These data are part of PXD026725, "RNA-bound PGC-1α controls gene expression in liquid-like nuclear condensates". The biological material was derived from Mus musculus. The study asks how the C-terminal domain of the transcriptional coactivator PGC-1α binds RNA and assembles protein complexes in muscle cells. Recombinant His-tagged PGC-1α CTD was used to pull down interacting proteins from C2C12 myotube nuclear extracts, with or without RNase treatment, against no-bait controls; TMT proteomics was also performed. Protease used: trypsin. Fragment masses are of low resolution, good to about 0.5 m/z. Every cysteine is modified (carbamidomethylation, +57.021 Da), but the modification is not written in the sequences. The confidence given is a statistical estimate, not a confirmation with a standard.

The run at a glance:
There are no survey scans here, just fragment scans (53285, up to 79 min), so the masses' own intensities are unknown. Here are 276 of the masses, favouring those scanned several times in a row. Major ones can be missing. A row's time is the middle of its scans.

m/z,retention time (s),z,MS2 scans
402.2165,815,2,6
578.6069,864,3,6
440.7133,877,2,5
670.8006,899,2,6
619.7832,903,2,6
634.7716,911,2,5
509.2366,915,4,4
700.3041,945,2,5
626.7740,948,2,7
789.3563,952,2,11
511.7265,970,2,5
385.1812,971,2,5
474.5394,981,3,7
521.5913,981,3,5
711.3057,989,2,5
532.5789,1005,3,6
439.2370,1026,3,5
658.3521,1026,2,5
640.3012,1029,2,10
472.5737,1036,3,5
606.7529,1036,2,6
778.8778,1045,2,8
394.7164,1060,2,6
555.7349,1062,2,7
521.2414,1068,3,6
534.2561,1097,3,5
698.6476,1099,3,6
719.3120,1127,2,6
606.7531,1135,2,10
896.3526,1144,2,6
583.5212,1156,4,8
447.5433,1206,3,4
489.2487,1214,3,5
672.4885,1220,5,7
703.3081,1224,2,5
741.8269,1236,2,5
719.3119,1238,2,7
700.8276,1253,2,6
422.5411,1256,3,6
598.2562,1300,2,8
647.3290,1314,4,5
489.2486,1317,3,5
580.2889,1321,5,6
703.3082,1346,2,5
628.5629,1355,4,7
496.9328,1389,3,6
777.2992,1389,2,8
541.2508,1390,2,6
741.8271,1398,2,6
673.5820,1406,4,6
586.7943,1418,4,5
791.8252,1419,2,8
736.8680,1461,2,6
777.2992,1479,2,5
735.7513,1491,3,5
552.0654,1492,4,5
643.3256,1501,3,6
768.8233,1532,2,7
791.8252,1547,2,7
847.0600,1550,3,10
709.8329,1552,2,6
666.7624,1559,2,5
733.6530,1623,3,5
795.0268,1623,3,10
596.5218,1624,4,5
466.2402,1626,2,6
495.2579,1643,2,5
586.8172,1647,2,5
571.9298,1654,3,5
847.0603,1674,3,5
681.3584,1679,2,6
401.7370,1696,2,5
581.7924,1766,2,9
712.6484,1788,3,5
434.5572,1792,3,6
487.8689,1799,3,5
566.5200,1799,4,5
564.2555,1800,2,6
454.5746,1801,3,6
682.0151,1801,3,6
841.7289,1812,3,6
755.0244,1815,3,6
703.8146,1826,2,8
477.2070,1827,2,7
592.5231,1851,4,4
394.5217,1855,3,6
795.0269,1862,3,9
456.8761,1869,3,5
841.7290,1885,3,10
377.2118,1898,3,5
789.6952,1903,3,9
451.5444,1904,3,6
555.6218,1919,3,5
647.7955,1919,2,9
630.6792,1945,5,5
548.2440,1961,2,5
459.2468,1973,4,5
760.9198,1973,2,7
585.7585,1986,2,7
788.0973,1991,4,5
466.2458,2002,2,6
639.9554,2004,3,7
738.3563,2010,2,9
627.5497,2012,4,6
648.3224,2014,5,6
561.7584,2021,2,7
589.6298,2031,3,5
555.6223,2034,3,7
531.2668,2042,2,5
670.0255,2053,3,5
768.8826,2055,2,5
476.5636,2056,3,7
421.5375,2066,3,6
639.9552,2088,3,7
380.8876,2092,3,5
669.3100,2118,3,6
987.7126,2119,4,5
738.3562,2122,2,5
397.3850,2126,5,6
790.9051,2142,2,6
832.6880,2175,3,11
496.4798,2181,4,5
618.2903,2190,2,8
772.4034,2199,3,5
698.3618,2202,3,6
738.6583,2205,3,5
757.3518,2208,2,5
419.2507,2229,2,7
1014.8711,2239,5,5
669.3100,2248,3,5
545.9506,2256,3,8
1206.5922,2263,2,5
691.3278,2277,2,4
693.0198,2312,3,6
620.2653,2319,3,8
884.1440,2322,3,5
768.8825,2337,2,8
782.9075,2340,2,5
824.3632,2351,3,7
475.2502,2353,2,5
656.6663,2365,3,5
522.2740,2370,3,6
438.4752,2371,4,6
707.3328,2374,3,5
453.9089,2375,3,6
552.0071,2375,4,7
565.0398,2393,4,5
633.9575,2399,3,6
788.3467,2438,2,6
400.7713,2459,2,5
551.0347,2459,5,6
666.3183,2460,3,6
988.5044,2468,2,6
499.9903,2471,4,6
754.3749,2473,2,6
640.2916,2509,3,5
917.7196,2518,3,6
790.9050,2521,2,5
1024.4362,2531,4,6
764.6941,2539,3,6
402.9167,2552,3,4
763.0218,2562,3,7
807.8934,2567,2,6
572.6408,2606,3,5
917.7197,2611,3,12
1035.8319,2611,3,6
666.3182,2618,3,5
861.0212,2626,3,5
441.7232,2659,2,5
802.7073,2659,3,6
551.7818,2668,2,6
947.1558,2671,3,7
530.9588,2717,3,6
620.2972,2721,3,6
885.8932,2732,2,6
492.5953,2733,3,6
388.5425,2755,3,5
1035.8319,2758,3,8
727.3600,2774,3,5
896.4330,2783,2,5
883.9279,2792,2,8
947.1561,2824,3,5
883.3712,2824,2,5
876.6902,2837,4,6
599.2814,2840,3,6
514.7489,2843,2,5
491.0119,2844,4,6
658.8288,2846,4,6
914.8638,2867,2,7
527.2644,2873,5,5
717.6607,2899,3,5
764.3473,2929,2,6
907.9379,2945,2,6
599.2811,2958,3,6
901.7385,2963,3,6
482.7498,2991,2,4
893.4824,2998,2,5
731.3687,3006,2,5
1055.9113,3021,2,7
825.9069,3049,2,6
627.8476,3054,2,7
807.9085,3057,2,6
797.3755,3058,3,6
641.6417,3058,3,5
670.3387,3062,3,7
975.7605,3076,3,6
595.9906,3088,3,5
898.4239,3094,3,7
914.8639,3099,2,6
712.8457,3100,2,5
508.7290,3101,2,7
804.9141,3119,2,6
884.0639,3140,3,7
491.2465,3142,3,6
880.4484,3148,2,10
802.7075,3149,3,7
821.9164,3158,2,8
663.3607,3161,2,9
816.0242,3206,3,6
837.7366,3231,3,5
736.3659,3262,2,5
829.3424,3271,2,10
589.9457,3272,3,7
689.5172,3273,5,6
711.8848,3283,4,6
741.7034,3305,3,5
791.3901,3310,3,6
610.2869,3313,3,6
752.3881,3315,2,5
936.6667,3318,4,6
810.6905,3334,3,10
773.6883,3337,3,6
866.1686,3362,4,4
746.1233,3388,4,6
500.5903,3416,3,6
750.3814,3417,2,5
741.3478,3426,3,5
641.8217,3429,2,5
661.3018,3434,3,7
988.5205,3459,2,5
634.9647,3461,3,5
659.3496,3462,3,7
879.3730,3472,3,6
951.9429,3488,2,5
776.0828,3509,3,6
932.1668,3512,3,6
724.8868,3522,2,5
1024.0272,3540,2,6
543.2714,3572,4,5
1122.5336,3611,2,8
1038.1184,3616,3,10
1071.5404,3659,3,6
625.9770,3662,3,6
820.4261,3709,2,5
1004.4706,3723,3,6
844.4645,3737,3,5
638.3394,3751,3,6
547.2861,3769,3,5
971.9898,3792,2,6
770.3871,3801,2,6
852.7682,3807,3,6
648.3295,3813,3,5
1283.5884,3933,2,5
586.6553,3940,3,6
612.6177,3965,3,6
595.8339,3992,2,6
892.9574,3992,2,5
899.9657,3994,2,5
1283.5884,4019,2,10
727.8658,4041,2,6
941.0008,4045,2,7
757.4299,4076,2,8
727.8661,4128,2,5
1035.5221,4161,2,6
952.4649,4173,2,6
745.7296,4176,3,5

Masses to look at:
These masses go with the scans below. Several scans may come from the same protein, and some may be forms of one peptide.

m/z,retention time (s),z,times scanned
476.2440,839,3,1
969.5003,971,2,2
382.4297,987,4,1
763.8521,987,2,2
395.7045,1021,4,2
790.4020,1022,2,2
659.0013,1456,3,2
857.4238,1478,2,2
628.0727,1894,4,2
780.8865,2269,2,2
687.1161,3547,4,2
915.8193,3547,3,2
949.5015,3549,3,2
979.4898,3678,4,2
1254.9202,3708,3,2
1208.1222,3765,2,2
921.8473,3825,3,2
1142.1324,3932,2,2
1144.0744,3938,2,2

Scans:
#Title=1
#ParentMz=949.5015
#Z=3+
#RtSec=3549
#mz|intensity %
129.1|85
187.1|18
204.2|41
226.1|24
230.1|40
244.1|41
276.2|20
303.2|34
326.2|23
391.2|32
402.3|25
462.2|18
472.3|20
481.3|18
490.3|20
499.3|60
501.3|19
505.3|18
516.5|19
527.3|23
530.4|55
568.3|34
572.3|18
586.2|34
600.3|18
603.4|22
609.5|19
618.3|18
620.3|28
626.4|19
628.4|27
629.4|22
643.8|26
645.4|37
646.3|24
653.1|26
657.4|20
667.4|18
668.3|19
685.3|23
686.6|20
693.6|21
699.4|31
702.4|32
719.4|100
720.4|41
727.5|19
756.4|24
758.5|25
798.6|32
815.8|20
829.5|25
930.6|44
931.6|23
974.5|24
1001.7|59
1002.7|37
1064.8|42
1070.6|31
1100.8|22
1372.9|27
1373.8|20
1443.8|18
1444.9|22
Candidates, best first:
1. TKFQDVPSAGGESVAGGGTVATALDKVVGK, probability 99%
From: Calpastatin (Cast, P51125)
Ions assigned:
* 719.4 = b6
* 129.1 = y1-H2O
* 1001.7 = y10
* 530.4 = y5
* 930.6 = y9
* 1064.8 = y24^2
* 720.4 = b6 13C
* 204.2 = y2
* 230.1 = b2
* 1002.7 = y10 13C
* 645.4 = y6
* 303.2 = y3
* 702.4 = b14^2 or b6-NH3
* 1070.6 = b11-H2O
* 620.3 = b5
* 628.4 = y6-NH3
* 1372.9 = y15
* 653.1 = b13^2
* 402.3 = y4
* 829.5 = y8
* 758.5 = y7
* 974.5 = b9
* 931.6 = y9 13C
* 1100.8 = y11
* 1373.8 = y15 13C
* 815.8 = y18^2 or b26^3
* 501.3 = y10^2
* 516.5 = b10^2
* 609.5 = b12^2
* 505.3 = b4
* 1443.8 = y16
* 187.1 = y2-NH3

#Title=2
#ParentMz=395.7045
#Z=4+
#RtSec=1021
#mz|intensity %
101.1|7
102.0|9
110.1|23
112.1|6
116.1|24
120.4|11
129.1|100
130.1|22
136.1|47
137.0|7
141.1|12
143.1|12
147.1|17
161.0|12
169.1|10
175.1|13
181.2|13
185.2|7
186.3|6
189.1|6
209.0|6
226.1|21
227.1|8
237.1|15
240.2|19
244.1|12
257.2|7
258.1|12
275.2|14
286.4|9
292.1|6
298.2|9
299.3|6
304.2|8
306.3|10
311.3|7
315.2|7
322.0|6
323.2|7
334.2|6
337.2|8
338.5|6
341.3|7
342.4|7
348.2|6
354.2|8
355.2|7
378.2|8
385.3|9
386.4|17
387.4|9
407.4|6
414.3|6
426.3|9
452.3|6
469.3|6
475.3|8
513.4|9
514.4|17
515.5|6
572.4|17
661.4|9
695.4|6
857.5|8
Candidates, best first:
1. STYQDKPSTPAEKK, probability 99%
From: Calpastatin (Cast, P51125)
Ions assigned:
* 129.1 = y1-H2O
* 136.1 = immonium Y
* 572.4 = y5
* 147.1 = y1
* 275.2 = y2
* 258.1 = y2-NH3
* 161.0 = a2
* 475.3 = y4
* 857.5 = y8
* 257.2 = y2-H2O
* 189.1 = b2
* 334.2 = b3-H2O

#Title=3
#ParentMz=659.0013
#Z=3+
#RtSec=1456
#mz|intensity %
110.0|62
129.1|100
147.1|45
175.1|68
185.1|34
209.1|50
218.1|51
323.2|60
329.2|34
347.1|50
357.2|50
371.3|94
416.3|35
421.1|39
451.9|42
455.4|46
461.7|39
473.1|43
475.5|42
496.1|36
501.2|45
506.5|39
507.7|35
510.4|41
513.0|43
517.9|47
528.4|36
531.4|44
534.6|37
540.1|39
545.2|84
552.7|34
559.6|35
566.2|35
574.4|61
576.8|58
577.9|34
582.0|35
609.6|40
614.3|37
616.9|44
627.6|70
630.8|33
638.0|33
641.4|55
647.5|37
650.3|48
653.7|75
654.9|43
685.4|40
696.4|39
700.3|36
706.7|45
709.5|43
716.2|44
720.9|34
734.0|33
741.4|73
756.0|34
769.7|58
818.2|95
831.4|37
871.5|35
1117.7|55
Candidates, best first:
1. QPDPPSHVSQAEQVKEAK, probability 99%
From: Calpastatin (Cast, P51125)
Ions assigned:
* 129.1 = y1-H2O
* 818.2 = y15^2
* 110.0 = immonium H
* 574.4 = y5
* 769.7 = y14^2
* 1117.7 = y10
* 218.1 = y2
* 347.1 = y3
* 147.1 = y1
* 451.9 = y8^2 or y12^3
* 831.4 = y7
* 559.6 = y10^2
* 720.9 = y13^2

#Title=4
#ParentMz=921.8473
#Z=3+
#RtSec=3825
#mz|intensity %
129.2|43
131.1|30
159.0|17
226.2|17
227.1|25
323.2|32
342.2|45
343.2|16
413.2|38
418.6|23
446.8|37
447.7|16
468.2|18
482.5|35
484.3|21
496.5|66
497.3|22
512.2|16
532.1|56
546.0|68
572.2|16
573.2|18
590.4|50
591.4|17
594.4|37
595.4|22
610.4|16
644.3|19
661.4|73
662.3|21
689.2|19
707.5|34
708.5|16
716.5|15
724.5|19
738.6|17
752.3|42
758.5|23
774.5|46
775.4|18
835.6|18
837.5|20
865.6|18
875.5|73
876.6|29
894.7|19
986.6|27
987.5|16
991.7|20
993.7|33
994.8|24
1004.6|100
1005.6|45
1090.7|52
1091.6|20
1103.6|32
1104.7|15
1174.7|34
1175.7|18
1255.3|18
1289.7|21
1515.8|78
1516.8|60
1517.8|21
Candidates, best first:
1. SAPPKLASLKGVVPEDAVETLAGSLGTR, probability 99%
From: Calpastatin (Cast, P51125)
Ions assigned:
* 1004.6 = y10
* 1515.8 = y15
* 875.5 = y9
* 661.4 = y7
* 1516.8 = y15 13C
* 590.4 = y6
* 774.5 = y8
* 1005.6 = y10 13C
* 594.4 = b6
* 1174.7 = y12
* 993.7 = b10
* 1103.6 = y11
* 131.1 = a2
* 876.6 = y9 13C
* 986.6 = y10-H2O or b20-H2O^2
* 994.8 = b10 13C
* 758.5 = y15^2
* 662.3 = y7 13C
* 1289.7 = y13
* 644.3 = y7-NH3
* 724.5 = a8 or y22^3
* 775.4 = y8 13C
* 1175.7 = y12 13C
* 865.6 = b9
* 591.4 = y6 13C
* 159.0 = b2
* 1104.7 = y11 13C

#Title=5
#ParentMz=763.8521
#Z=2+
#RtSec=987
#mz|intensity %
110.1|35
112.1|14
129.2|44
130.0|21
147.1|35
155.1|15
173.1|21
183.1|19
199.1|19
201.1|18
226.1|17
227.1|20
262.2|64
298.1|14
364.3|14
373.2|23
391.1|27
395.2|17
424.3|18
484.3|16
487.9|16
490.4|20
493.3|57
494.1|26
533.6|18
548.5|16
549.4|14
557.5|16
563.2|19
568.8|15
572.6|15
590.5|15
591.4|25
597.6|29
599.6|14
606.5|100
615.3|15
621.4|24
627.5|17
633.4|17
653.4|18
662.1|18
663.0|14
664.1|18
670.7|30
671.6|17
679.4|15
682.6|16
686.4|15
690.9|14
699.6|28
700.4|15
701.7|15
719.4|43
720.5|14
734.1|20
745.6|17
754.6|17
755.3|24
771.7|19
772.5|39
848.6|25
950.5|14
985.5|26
Candidates, best first:
1. EADPEHEKTVEDK, probability 99%
From: Calpastatin (Cast, P51125)
Ions assigned:
* 606.5 = y10^2
* 262.2 = y2
* 493.3 = y8^2
* 129.2 = y1-H2O
* 719.4 = y6
* 147.1 = y1
* 110.1 = immonium H
* 699.6 = y12^2
* 391.1 = y3
* 985.5 = y8
* 591.4 = y5
* 848.6 = y7
* 373.2 = y3-H2O
* 173.1 = a2
* 490.4 = y4
* 183.1 = b2-H2O
* 201.1 = b2
* 664.1 = y11^2
* 395.2 = b4-H2O
* 679.4 = b6
* 298.1 = b3-H2O
* 720.5 = y6 13C

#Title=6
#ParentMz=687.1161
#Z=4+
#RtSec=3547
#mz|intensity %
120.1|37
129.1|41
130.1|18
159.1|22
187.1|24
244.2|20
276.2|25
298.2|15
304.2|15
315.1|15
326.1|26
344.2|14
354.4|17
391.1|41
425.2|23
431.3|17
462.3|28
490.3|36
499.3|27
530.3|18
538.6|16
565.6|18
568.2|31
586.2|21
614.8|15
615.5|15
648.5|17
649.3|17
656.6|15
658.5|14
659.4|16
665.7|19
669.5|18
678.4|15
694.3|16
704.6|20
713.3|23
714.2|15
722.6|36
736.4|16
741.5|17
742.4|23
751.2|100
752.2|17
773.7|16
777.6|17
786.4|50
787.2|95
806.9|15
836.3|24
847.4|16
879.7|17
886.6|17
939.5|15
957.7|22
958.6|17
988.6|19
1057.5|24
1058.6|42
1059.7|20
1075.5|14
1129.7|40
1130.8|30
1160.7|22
Candidates, best first:
1. FQDVPSAGGESVAGGGTVATALDKVVGKK, probability 99%
From: Calpastatin (Cast, P51125)
Ions assigned:
* 751.2 = y16^2
* 786.4 = y17^2
* 1058.6 = y10
* 129.1 = y1-H2O
* 391.1 = b3
* 1129.7 = y11
* 120.1 = immonium F
* 490.3 = b4
* 722.6 = y15^2
* 1130.8 = y11 13C
* 276.2 = b2
* 1057.5 = b11-H2O
* 836.3 = y18^2
* 957.7 = y9
* 1059.7 = y10 13C
* 988.6 = b10
* 530.3 = y5
* 431.3 = y4
* 879.7 = y19^2
* 886.6 = y8
* 958.6 = y9 13C
* 777.6 = y17-H2O^2
* 658.5 = y6
* 1075.5 = b11

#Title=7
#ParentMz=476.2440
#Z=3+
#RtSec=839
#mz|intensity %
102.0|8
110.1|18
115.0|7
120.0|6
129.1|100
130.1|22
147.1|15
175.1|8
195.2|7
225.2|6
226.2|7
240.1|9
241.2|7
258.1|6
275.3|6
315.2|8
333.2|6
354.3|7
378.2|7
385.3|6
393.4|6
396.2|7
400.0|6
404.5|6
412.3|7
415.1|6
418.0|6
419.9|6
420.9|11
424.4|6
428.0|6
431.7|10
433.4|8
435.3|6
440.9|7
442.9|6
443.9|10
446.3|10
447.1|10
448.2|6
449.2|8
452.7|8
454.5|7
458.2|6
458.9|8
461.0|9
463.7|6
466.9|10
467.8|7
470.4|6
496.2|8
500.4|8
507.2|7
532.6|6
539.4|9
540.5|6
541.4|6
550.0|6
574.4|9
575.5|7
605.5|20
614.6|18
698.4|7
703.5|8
Candidates, best first:
1. AKEEEHEKLGEK, probability 99%
From: Calpastatin (Cast, P51125)
Ions assigned:
* 129.1 = y1-H2O
* 605.5 = y10-H2O^2
* 110.1 = immonium H
* 614.6 = y10^2
* 147.1 = y1
* 420.9 = y7^2
* 446.3 = y4
* 574.4 = y5
* 703.5 = y6
* 315.2 = y3-H2O
* 333.2 = y3
* 550.0 = y9^2
* 458.2 = b4

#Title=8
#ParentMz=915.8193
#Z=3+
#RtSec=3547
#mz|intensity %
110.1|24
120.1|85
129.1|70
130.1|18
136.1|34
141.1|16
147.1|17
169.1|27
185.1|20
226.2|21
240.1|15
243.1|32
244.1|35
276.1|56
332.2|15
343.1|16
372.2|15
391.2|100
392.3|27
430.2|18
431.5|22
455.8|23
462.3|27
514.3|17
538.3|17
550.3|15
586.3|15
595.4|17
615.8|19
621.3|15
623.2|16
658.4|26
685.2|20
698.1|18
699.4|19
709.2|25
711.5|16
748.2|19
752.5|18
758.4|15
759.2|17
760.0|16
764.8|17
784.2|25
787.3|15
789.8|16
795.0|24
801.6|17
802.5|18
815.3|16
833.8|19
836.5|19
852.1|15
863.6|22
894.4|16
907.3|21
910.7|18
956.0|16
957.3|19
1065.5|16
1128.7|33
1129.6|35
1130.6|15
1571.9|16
Same neutral mass as scan 6, at another charge and at about the same time. Recurring here: that scan's b2, b3, y4, y6 and y11.
Candidates, best first:
1. FQDVPSAGGESVAGGGTVATALDKVVGKK, probability 90%
From: Calpastatin (Cast, P51125)
Ions assigned:
* 391.2 = b3
* 120.1 = immonium F
* 129.1 = y1-H2O
* 276.1 = b2
* 1129.6 = y11
* 1128.7 = y25^2
* 392.3 = b3 13C
* 658.4 = y6
* 709.2 = b16^2
* 431.5 = y4
* 802.5 = b8
* 759.2 = b17^2
* 147.1 = y1
* 1571.9 = y17
* 332.2 = y3
* 1130.6 = y11 13C

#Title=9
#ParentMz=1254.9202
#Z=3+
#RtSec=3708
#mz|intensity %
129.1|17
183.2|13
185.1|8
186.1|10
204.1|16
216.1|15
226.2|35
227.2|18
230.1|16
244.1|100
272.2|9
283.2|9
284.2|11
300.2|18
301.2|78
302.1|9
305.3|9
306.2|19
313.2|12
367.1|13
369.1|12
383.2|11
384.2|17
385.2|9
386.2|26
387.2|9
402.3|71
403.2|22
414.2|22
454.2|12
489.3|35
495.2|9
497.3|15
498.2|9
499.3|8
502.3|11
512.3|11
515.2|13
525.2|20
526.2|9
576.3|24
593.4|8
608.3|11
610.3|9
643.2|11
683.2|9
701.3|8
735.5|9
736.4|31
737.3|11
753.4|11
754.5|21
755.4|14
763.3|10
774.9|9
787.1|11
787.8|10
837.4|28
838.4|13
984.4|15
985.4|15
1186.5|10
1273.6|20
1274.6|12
Candidates, best first:
1. NEGITQPLPDSPKPMGTDQAIDALSSDFTCSSPTGK, probability 90%
From: Calpastatin (Cast, P51125)
Ions assigned:
* 244.1 = b2
* 301.2 = b3
* 402.3 = y4
* 489.3 = y5
* 226.2 = b2-H2O
* 736.4 = y7
* 837.4 = y8
* 576.3 = y6
* 414.2 = b4
* 403.2 = y4 13C
* 1273.6 = y12
* 384.2 = y4-H2O
* 129.1 = y1-H2O
* 204.1 = y2
* 216.1 = a2
* 984.4 = y9
* 497.3 = b5-H2O
* 515.2 = b5
* 838.4 = y8 13C
* 1274.6 = y12 13C
* 787.1 = y15^2
* 737.3 = y7 13C
* 284.2 = b3-NH3
* 643.2 = b6
* 186.1 = y2-H2O
* 1186.5 = y11
* 283.2 = b3-H2O
* 305.3 = y3

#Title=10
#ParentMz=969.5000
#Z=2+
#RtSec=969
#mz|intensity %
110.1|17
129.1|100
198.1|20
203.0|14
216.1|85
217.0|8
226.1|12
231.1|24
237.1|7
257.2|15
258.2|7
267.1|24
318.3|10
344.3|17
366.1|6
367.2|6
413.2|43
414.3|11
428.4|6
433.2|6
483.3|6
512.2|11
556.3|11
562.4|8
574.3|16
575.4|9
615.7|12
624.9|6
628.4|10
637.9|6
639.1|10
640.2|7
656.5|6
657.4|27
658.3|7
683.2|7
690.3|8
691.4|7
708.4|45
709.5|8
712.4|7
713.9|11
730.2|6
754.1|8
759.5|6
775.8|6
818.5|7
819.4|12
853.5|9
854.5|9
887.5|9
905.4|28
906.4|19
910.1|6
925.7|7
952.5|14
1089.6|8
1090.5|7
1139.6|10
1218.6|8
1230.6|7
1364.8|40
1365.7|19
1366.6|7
Candidates, best first:
1. TESKKPQSSEQPVVHEK, probability 99%
From: Calpastatin (Cast, P51125)
Ions assigned:
* 129.1 = y1-H2O
* 708.4 = y6
* 413.2 = y3
* 1364.8 = y12
* 231.1 = b2
* 1365.7 = y12 13C
* 110.1 = immonium H
* 574.3 = b5
* 203.0 = a2
* 819.4 = y7-NH3
* 414.3 = y3 13C
* 512.2 = y4
* 556.3 = b5-H2O
* 713.9 = b13^2
* 318.3 = b3
* 1139.6 = y10
* 690.3 = y6-H2O
* 709.5 = y6 13C
* 818.5 = y7-H2O
* 1230.6 = b11
* 483.3 = y8^2
* 910.1 = y16-H2O^2

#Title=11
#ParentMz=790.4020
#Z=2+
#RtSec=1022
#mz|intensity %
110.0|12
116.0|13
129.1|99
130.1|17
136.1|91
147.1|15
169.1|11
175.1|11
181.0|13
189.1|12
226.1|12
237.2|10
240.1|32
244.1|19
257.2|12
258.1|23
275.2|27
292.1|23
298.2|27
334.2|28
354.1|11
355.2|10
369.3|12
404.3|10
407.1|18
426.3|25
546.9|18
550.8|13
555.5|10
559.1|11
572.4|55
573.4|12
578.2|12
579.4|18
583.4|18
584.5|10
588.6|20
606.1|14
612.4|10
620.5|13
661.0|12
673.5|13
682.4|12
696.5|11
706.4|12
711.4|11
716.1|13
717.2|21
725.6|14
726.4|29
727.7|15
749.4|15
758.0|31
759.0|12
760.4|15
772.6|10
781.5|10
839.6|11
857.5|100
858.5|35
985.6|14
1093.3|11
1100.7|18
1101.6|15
The same neutral mass as scan 2, at another charge and at about the same time. Recurring here: scan 2's b2, y1, y2, y5 and y8.
Candidates, best first:
1. STYQDKPSTPAEKK, probability 99%
From: Calpastatin (Cast, P51125)
Ions assigned:
* 857.5 = y8
* 129.1 = y1-H2O
* 136.1 = immonium Y
* 572.4 = y5
* 858.5 = y8 13C
* 334.2 = b3-H2O
* 275.2 = y2
* 1100.7 = y10
* 147.1 = y1
* 760.4 = y7
* 1101.6 = y10 13C
* 985.6 = y9
* 550.8 = y10^2
* 673.5 = y6
* 578.2 = b5-NH3
* 257.2 = y2-H2O
* 189.1 = b2
* 706.4 = b6-NH3
* 573.4 = y5 13C
* 696.5 = y12^2
* 781.5 = parent-H2O^2
* 404.3 = y3

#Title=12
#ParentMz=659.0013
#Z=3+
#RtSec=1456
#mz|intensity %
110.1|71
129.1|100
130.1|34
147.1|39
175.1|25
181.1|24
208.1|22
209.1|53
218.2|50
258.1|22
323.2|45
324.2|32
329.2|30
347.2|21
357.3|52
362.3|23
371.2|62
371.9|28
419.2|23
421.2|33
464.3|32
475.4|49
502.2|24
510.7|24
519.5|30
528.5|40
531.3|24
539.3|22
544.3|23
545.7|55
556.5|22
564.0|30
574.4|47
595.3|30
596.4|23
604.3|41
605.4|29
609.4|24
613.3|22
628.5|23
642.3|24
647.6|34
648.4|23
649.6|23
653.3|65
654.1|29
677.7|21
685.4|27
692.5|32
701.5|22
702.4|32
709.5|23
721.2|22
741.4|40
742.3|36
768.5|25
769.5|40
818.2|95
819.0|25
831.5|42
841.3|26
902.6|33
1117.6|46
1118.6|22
The same precursor as scan 3 and at about the same time. The peaks in common include that scan's y2, y3, y5, y7, y10, y13^2, y14^2 and y15^2.
Candidates, best first:
1. QPDPPSHVSQAEQVKEAK, probability 99%
From: Calpastatin (Cast, P51125)
Ions assigned:
* 129.1 = y1-H2O
* 818.2 = y15^2
* 110.1 = immonium H
* 653.3 = parent-H2O^3
* 545.7 = y15^3
* 209.1 = b2-NH3
* 218.2 = y2
* 475.4 = y4
* 574.4 = y5
* 1117.6 = y10
* 323.2 = b3-H2O
* 831.5 = y7
* 604.3 = b6-H2O
* 741.4 = b7-H2O
* 769.5 = y14^2
* 147.1 = y1
* 902.6 = y8
* 702.4 = y6
* 692.5 = b13-H2O^2
* 564.0 = b11-H2O^2
* 685.4 = y6-NH3
* 841.3 = b8-NH3
* 628.5 = b12-H2O^2
* 208.1 = b2-H2O
* 556.5 = y5-H2O
* 1118.6 = y10 13C
* 701.5 = b13^2
* 721.2 = y13^2
* 347.2 = y3
* 677.7 = y12^2

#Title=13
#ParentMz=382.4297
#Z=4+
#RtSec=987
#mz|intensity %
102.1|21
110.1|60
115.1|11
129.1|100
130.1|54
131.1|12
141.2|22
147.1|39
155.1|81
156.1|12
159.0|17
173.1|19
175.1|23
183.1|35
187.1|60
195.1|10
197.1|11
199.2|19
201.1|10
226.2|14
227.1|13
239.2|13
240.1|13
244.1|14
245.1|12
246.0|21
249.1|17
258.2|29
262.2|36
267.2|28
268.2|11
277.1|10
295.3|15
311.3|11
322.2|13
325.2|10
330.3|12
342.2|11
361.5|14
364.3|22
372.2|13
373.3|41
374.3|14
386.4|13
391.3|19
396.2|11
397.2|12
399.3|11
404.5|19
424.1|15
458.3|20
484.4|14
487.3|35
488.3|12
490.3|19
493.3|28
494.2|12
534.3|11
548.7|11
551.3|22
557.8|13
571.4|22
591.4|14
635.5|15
Same neutral mass as scan 5, in a different charge state and at about the same time. Recurring here: scan 5's b2, y1, y2, y3, y4, y5 and y8^2.
Candidates, best first:
1. EADPEHEKTVEDK, probability 99%
From: Calpastatin (Cast, P51125)
Ions assigned:
* 129.1 = y1-H2O
* 110.1 = immonium H
* 147.1 = y1
* 262.2 = y2
* 183.1 = b2-H2O
* 493.3 = y8^2
* 102.1 = a1
* 490.3 = y4
* 173.1 = a2
* 391.3 = y3
* 591.4 = y5
* 557.8 = y9^2
* 201.1 = b2

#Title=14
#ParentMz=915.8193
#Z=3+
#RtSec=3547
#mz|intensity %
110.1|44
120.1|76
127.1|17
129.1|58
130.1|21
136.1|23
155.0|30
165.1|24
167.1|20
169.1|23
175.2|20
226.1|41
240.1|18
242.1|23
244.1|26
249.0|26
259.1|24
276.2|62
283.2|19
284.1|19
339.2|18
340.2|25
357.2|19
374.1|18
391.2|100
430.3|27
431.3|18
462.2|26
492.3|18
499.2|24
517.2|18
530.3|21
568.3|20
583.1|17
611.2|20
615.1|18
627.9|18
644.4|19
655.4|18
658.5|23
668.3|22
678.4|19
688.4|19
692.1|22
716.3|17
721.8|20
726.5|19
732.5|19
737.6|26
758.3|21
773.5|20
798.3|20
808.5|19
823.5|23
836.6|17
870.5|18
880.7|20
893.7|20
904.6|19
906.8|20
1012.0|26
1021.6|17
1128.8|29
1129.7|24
The same precursor as scan 8 and at about the same time. The peaks in common include that scan's b2, b3, y6 and y25^2.
Candidates, best first:
1. FQDVPSAGGESVAGGGTVATALDKVVGKK, probability 90%
From: Calpastatin (Cast, P51125)
Ions assigned:
* 391.2 = b3
* 120.1 = immonium F
* 276.2 = b2
* 129.1 = y1-H2O
* 1128.8 = y25^2
* 259.1 = b2-NH3
* 658.5 = y6
* 530.3 = y5
* 773.5 = y7
* 374.1 = b3-NH3
* 615.1 = y12^2

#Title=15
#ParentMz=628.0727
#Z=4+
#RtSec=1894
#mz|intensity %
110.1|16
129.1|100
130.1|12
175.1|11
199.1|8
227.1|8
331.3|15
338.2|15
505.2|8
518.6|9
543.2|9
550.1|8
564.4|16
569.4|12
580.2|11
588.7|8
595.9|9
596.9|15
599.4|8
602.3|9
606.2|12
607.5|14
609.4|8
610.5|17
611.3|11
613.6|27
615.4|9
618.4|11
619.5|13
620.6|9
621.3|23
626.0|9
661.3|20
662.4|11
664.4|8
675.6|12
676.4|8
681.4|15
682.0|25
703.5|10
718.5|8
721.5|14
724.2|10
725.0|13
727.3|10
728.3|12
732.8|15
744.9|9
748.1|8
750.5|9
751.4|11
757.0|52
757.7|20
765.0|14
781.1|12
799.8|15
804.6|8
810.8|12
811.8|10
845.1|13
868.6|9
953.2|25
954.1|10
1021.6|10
Candidates, best first:
1. IKPEHSEKLGERDDTIPPEYR, probability 99%
From: Calpastatin (Cast, P51125)
Ions assigned:
* 757.0 = y19^3
* 953.2 = y16^2
* 661.3 = y5
* 564.4 = y4
* 110.1 = immonium H
* 338.2 = y2
* 331.3 = y5^2
* 845.1 = y14^2
* 781.1 = y13^2
* 662.4 = y5 13C
* 175.1 = y1
* 1021.6 = y17^2
* 868.6 = b15^2
* 664.4 = a6

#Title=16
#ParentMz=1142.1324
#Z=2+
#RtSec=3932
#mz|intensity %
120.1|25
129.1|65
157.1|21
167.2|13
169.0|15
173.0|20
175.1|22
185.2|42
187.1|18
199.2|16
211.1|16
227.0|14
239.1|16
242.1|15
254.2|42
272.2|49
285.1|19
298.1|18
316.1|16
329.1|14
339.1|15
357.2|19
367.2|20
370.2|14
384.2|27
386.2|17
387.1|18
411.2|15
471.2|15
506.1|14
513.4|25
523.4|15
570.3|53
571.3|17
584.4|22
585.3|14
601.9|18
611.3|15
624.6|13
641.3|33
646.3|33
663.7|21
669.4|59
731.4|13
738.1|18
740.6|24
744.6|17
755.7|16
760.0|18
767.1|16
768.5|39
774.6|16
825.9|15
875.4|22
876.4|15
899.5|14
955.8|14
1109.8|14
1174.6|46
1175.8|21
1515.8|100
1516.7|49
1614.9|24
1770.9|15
Relative to scan 4, this peptide measures about 480.27 Da lighter. Recurring here: scan 4's y8, y9, y12 and y15. Shifted by that mass: scan 4's b10 to 513.4 (b5 here).
Candidates, best first:
1. LASLKGVVPEDAVETLAGSLGTR, probability 99%
From: Calpastatin (Cast, P51125)
Ions assigned:
* 1515.8 = y15
* 669.4 = b7
* 570.3 = b6
* 272.2 = b3
* 1516.7 = y15 13C
* 1174.6 = y12
* 185.2 = b2
* 254.2 = b3-H2O
* 768.5 = b8
* 513.4 = b5
* 740.6 = a8
* 1614.9 = y16
* 875.4 = y9
* 175.1 = y1
* 157.1 = y1-H2O or a2
* 1175.8 = y12 13C
* 367.2 = b4-H2O
* 357.2 = a4
* 571.3 = b6 13C
* 755.7 = b15^2
* 316.1 = y3-NH3
* 774.6 = y8
* 1770.9 = y18
* 876.4 = y9 13C
* 1109.8 = b11
* 167.2 = b2-H2O

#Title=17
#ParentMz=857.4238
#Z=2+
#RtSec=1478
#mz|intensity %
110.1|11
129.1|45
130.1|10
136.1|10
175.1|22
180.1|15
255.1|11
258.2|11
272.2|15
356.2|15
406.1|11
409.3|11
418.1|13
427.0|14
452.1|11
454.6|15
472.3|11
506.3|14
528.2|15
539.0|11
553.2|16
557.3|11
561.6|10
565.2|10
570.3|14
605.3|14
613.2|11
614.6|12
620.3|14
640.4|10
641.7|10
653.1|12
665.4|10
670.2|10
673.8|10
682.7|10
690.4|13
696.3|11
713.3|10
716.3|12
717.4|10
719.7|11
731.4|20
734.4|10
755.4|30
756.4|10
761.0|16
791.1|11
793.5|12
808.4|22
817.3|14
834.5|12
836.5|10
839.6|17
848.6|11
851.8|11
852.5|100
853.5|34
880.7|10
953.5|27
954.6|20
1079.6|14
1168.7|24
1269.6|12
Candidates, best first:
1. KSNDTSQTPPGETVPR, probability 99%
From: Calpastatin (Cast, P51125)
Ions assigned:
* 852.5 = y8
* 853.5 = y8 13C
* 755.4 = y7
* 953.5 = y9
* 1168.7 = y11
* 175.1 = y1
* 954.6 = y9 13C
* 528.2 = b5-H2O
* 272.2 = y2
* 605.3 = a6
* 1269.6 = y12
* 793.5 = y15^2
* 848.6 = parent-H2O^2
* 255.1 = y2-NH3
* 472.3 = y4
* 640.4 = y6-H2O
* 756.4 = y7 13C

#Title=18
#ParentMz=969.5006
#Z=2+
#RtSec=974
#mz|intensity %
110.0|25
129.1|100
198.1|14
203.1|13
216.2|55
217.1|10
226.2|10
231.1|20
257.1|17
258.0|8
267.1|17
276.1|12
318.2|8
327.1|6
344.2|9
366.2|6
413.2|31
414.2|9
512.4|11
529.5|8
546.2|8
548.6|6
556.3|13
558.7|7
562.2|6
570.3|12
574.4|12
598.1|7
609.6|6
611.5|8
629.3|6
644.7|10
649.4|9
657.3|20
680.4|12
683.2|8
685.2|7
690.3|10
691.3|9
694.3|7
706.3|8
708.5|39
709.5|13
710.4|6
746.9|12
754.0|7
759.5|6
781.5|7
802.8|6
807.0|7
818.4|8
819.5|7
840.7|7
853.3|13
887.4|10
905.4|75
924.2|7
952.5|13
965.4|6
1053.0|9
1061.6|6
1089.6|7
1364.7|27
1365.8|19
The same precursor as scan 10 and at about the same time. The peaks in common include that scan's b2, b3, b5, y3, y4, y6 and y12.
Candidates, best first:
1. TESKKPQSSEQPVVHEK, probability 99%
From: Calpastatin (Cast, P51125)
Ions assigned:
* 129.1 = y1-H2O
* 708.5 = y6
* 413.2 = y3
* 1364.7 = y12
* 110.0 = immonium H
* 231.1 = b2
* 1365.8 = y12 13C
* 556.3 = b5-H2O
* 709.5 = y6 13C
* 203.1 = a2
* 570.3 = y10^2
* 746.9 = y13^2
* 276.1 = y2
* 574.4 = b5
* 512.4 = y4
* 414.2 = y3 13C
* 318.2 = b3
* 818.4 = y7-H2O
* 611.5 = y5
* 546.2 = a5
* 781.5 = b7-H2O
* 965.4 = y8

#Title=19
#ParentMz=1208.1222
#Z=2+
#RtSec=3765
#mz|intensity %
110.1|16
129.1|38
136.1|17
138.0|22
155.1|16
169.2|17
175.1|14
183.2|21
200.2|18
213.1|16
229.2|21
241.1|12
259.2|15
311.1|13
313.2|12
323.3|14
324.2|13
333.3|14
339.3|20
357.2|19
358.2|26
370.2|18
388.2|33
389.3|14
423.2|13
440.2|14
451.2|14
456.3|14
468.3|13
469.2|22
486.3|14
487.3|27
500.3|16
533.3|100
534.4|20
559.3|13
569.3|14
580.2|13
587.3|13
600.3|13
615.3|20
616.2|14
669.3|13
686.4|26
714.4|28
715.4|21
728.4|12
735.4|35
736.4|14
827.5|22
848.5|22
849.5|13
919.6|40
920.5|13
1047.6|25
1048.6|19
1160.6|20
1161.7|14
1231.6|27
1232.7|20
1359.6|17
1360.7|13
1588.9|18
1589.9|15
Candidates, best first:
1. KVEEEVINDQALQALSDSLGTR, probability 99%
From: Calpastatin (Cast, P51125)
Ions assigned:
* 533.3 = y5
* 919.6 = y9
* 735.4 = y7
* 714.4 = b6
* 1231.6 = y12
* 686.4 = a6
* 1047.6 = y10
* 827.5 = b7
* 848.5 = y8
* 469.2 = b4-NH3
* 339.3 = b3-H2O
* 1160.6 = y11
* 615.3 = b5
* 534.4 = y5 13C
* 1232.7 = y12 13C
* 1048.6 = y10 13C
* 357.2 = b3
* 1588.9 = y15
* 200.2 = a2
* 1359.6 = y13
* 1589.9 = y15 13C
* 259.2 = y2-NH3
* 175.1 = y1
* 1161.7 = y11 13C
* 736.4 = y7 13C
* 486.3 = b4
* 333.3 = y3
* 468.3 = b4-H2O
* 587.3 = a5
* 849.5 = y8 13C
* 920.5 = y9 13C
* 1360.7 = y13 13C

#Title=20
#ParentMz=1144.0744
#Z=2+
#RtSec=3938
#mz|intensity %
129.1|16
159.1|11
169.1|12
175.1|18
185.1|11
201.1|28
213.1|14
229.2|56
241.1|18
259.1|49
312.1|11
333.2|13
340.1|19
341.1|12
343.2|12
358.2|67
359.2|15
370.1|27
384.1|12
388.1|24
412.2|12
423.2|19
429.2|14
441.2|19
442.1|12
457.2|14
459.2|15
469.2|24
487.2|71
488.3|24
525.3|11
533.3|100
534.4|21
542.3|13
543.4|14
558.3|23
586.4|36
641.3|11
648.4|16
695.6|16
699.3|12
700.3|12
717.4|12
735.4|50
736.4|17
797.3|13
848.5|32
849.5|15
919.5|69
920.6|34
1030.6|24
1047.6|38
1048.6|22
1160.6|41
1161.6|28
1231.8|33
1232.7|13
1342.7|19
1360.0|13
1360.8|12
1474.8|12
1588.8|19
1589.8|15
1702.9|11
Relative to scan 19, this peptide measures about 128.10 Da lighter. The peaks in common include that scan's y5, y7, y8, y9, y10, y11, y12 and y15. Shifted by that mass: that scan's b3 to 229.2 (b2 here), b4 to 358.2 (b3 here), b5 to 487.2 (b4 here), b6 to 586.4 (b5 here), b7 to 699.3 (b6 here).
Candidates, best first:
1. VEEEVINDQALQALSDSLGTR, probability 99%
From: Calpastatin (Cast, P51125)
Ions assigned:
* 533.3 = y5
* 487.2 = b4
* 919.5 = y9
* 358.2 = b3
* 229.2 = b2
* 735.4 = y7
* 1160.6 = y11
* 1047.6 = y10
* 586.4 = b5
* 920.6 = y9 13C
* 1231.8 = y12
* 848.5 = y8
* 201.1 = a2
* 1161.6 = y11 13C
* 469.2 = b4-H2O
* 488.3 = b4 13C
* 558.3 = a5
* 1048.6 = y10 13C
* 534.4 = y5 13C
* 1342.7 = y13-NH3
* 1588.8 = y15
* 175.1 = y1
* 736.4 = y7 13C
* 648.4 = y6
* 849.5 = y8 13C
* 359.2 = b3 13C
* 1589.8 = y15 13C
* 459.2 = a4
* 333.2 = y3
* 1232.7 = y12 13C
* 699.3 = b6
* 1474.8 = y14
* 717.4 = y7-H2O

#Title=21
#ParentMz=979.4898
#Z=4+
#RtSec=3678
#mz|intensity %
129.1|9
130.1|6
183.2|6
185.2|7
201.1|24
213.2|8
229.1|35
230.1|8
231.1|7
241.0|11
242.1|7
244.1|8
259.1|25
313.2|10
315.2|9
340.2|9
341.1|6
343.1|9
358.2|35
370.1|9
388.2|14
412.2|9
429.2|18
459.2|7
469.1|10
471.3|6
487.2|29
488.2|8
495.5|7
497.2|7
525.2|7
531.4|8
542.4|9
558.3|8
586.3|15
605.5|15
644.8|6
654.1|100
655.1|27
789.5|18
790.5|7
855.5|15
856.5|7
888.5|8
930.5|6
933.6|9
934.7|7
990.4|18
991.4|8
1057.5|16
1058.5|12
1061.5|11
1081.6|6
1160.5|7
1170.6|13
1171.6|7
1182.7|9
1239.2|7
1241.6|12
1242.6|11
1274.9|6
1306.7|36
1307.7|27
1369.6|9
Against scan 20, this peptide measures about 1627.80 Da heavier. Shared peaks include that scan's b2, b3, b4 and b5.
Candidates, best first:
1. VEEEVINDQALQALSDSLGTRQPDPPSHVSQAEQVK, probability 90%
From: Calpastatin (Cast, P51125)
Ions assigned:
* 654.1 = y12^2
* 1306.7 = y12
* 229.1 = b2
* 358.2 = b3
* 487.2 = b4
* 1307.7 = y12 13C
* 201.1 = a2
* 789.5 = y7
* 1057.5 = b20^2
* 586.3 = b5
* 605.5 = y11^2
* 469.1 = b4-H2O
* 340.2 = b3-H2O
* 129.1 = y1-H2O
* 488.2 = b4 13C
* 244.1 = b4^2
* 558.3 = a5
* 888.5 = y8
* 790.5 = y7 13C
* 459.2 = a4
* 930.5 = y26^3

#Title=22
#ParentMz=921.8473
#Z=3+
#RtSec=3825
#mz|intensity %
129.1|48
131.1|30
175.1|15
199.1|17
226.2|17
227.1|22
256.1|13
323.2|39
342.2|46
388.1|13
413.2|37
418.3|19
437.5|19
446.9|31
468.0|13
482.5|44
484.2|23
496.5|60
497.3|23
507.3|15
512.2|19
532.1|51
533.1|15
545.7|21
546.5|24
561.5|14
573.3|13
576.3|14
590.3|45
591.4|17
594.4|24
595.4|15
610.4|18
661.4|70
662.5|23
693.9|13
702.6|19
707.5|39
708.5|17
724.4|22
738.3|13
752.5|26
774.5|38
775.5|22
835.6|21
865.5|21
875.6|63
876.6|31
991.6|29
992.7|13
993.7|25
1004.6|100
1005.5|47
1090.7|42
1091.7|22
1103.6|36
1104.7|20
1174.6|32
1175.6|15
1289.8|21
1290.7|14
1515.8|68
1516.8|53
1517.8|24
The same precursor as scan 4 and at about the same time. Shared peaks include scan 4's y7, y8, y9, y10, y11, y12, y13 and y15.
Candidates, best first:
1. SAPPKLASLKGVVPEDAVETLAGSLGTR, probability 99%
From: Calpastatin (Cast, P51125)
Ions assigned:
* 1004.6 = y10
* 661.4 = y7
* 1515.8 = y15
* 875.6 = y9
* 1516.8 = y15 13C
* 1005.5 = y10 13C
* 590.3 = y6
* 774.5 = y8
* 1103.6 = y11
* 1174.6 = y12
* 876.6 = y9 13C
* 131.1 = a2
* 752.5 = b8
* 993.7 = b10
* 594.4 = b6
* 662.5 = y7 13C
* 775.5 = y8 13C
* 724.4 = y22^3 or a8
* 1289.8 = y13
* 865.5 = b9
* 1104.7 = y11 13C
* 591.4 = y6 13C
* 1175.6 = y12 13C
* 175.1 = y1
* 576.3 = b6-H2O
* 1290.7 = y13 13C
* 573.3 = y6-NH3
* 256.1 = b3
* 738.3 = b15^2

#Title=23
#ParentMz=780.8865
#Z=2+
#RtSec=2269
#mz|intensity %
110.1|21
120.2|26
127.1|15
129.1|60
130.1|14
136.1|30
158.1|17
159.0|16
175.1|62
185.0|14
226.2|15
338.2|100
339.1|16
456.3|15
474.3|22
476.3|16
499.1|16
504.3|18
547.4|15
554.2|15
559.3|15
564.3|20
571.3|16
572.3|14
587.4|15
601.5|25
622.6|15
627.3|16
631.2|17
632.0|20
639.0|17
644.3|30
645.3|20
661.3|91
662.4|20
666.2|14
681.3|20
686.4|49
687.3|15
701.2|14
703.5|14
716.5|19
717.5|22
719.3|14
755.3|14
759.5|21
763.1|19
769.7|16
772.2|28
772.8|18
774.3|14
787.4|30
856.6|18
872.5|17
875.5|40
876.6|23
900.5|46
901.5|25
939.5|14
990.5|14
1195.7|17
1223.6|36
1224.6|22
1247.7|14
Relative to scan 15, the neutral mass is about 948.50 Da lighter. Recurring here: scan 15's y1, y2, y4 and y5.
Candidates, best first:
1. LGERDDTIPPEYR, probability 99%
From: Calpastatin (Cast, P51125)
Ions assigned:
* 338.2 = y2
* 661.3 = y5
* 175.1 = y1
* 686.4 = b6
* 900.5 = b8
* 875.5 = y7
* 1223.6 = b11
* 136.1 = immonium Y
* 787.4 = b7
* 644.3 = y5-NH3
* 772.2 = parent-H2O^2
* 901.5 = b8 13C
* 876.6 = y7 13C
* 1224.6 = b11 13C
* 662.4 = y5 13C
* 564.3 = y4
* 872.5 = a8
* 158.1 = y1-NH3
* 571.3 = b5
* 687.3 = b6 13C
* 456.3 = b4
* 990.5 = y8
* 774.3 = y6

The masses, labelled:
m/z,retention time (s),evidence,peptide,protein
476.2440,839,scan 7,AKEEEHEKLGEK,Cast
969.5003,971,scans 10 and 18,TESKKPQSSEQPVVHEK,Cast
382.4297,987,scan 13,EADPEHEKTVEDK,Cast
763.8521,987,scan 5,EADPEHEKTVEDK,Cast
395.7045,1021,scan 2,STYQDKPSTPAEKK,Cast
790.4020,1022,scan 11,STYQDKPSTPAEKK,Cast
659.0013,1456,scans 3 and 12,QPDPPSHVSQAEQVKEAK,Cast
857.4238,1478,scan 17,KSNDTSQTPPGETVPR,Cast
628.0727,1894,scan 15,IKPEHSEKLGERDDTIPPEYR,Cast
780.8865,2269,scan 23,LGERDDTIPPEYR,Cast
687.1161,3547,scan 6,FQDVPSAGGESVAGGGTVATALDKVVGKK,Cast
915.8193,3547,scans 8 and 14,FQDVPSAGGESVAGGGTVATALDKVVGKK,Cast
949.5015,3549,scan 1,TKFQDVPSAGGESVAGGGTVATALDKVVGK,Cast
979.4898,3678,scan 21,VEEEVINDQALQALSDSLGTRQPDPPSHVSQAEQVK,Cast
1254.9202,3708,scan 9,NEGITQPLPDSPKPMGTDQAIDALSSDFTCSSPTGK,Cast
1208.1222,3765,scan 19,KVEEEVINDQALQALSDSLGTR,Cast
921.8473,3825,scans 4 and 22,SAPPKLASLKGVVPEDAVETLAGSLGTR,Cast
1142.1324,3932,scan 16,LASLKGVVPEDAVETLAGSLGTR,Cast
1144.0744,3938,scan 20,VEEEVINDQALQALSDSLGTR,Cast

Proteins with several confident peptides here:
- Scans 1, 2, 3, 4, 5, 6, 7, 8, 9, 10, 11, 12, 13, 14, 15, 16, 17, 18, 19, 20, 21, 22 and 23: 16 peptides of Calpastatin (Cast, P51125). These scans cover residues 113-129, 179-209, 293-328, 360-399, 459-487, 495-535, 540-551 and 677-697 of its 788 residues.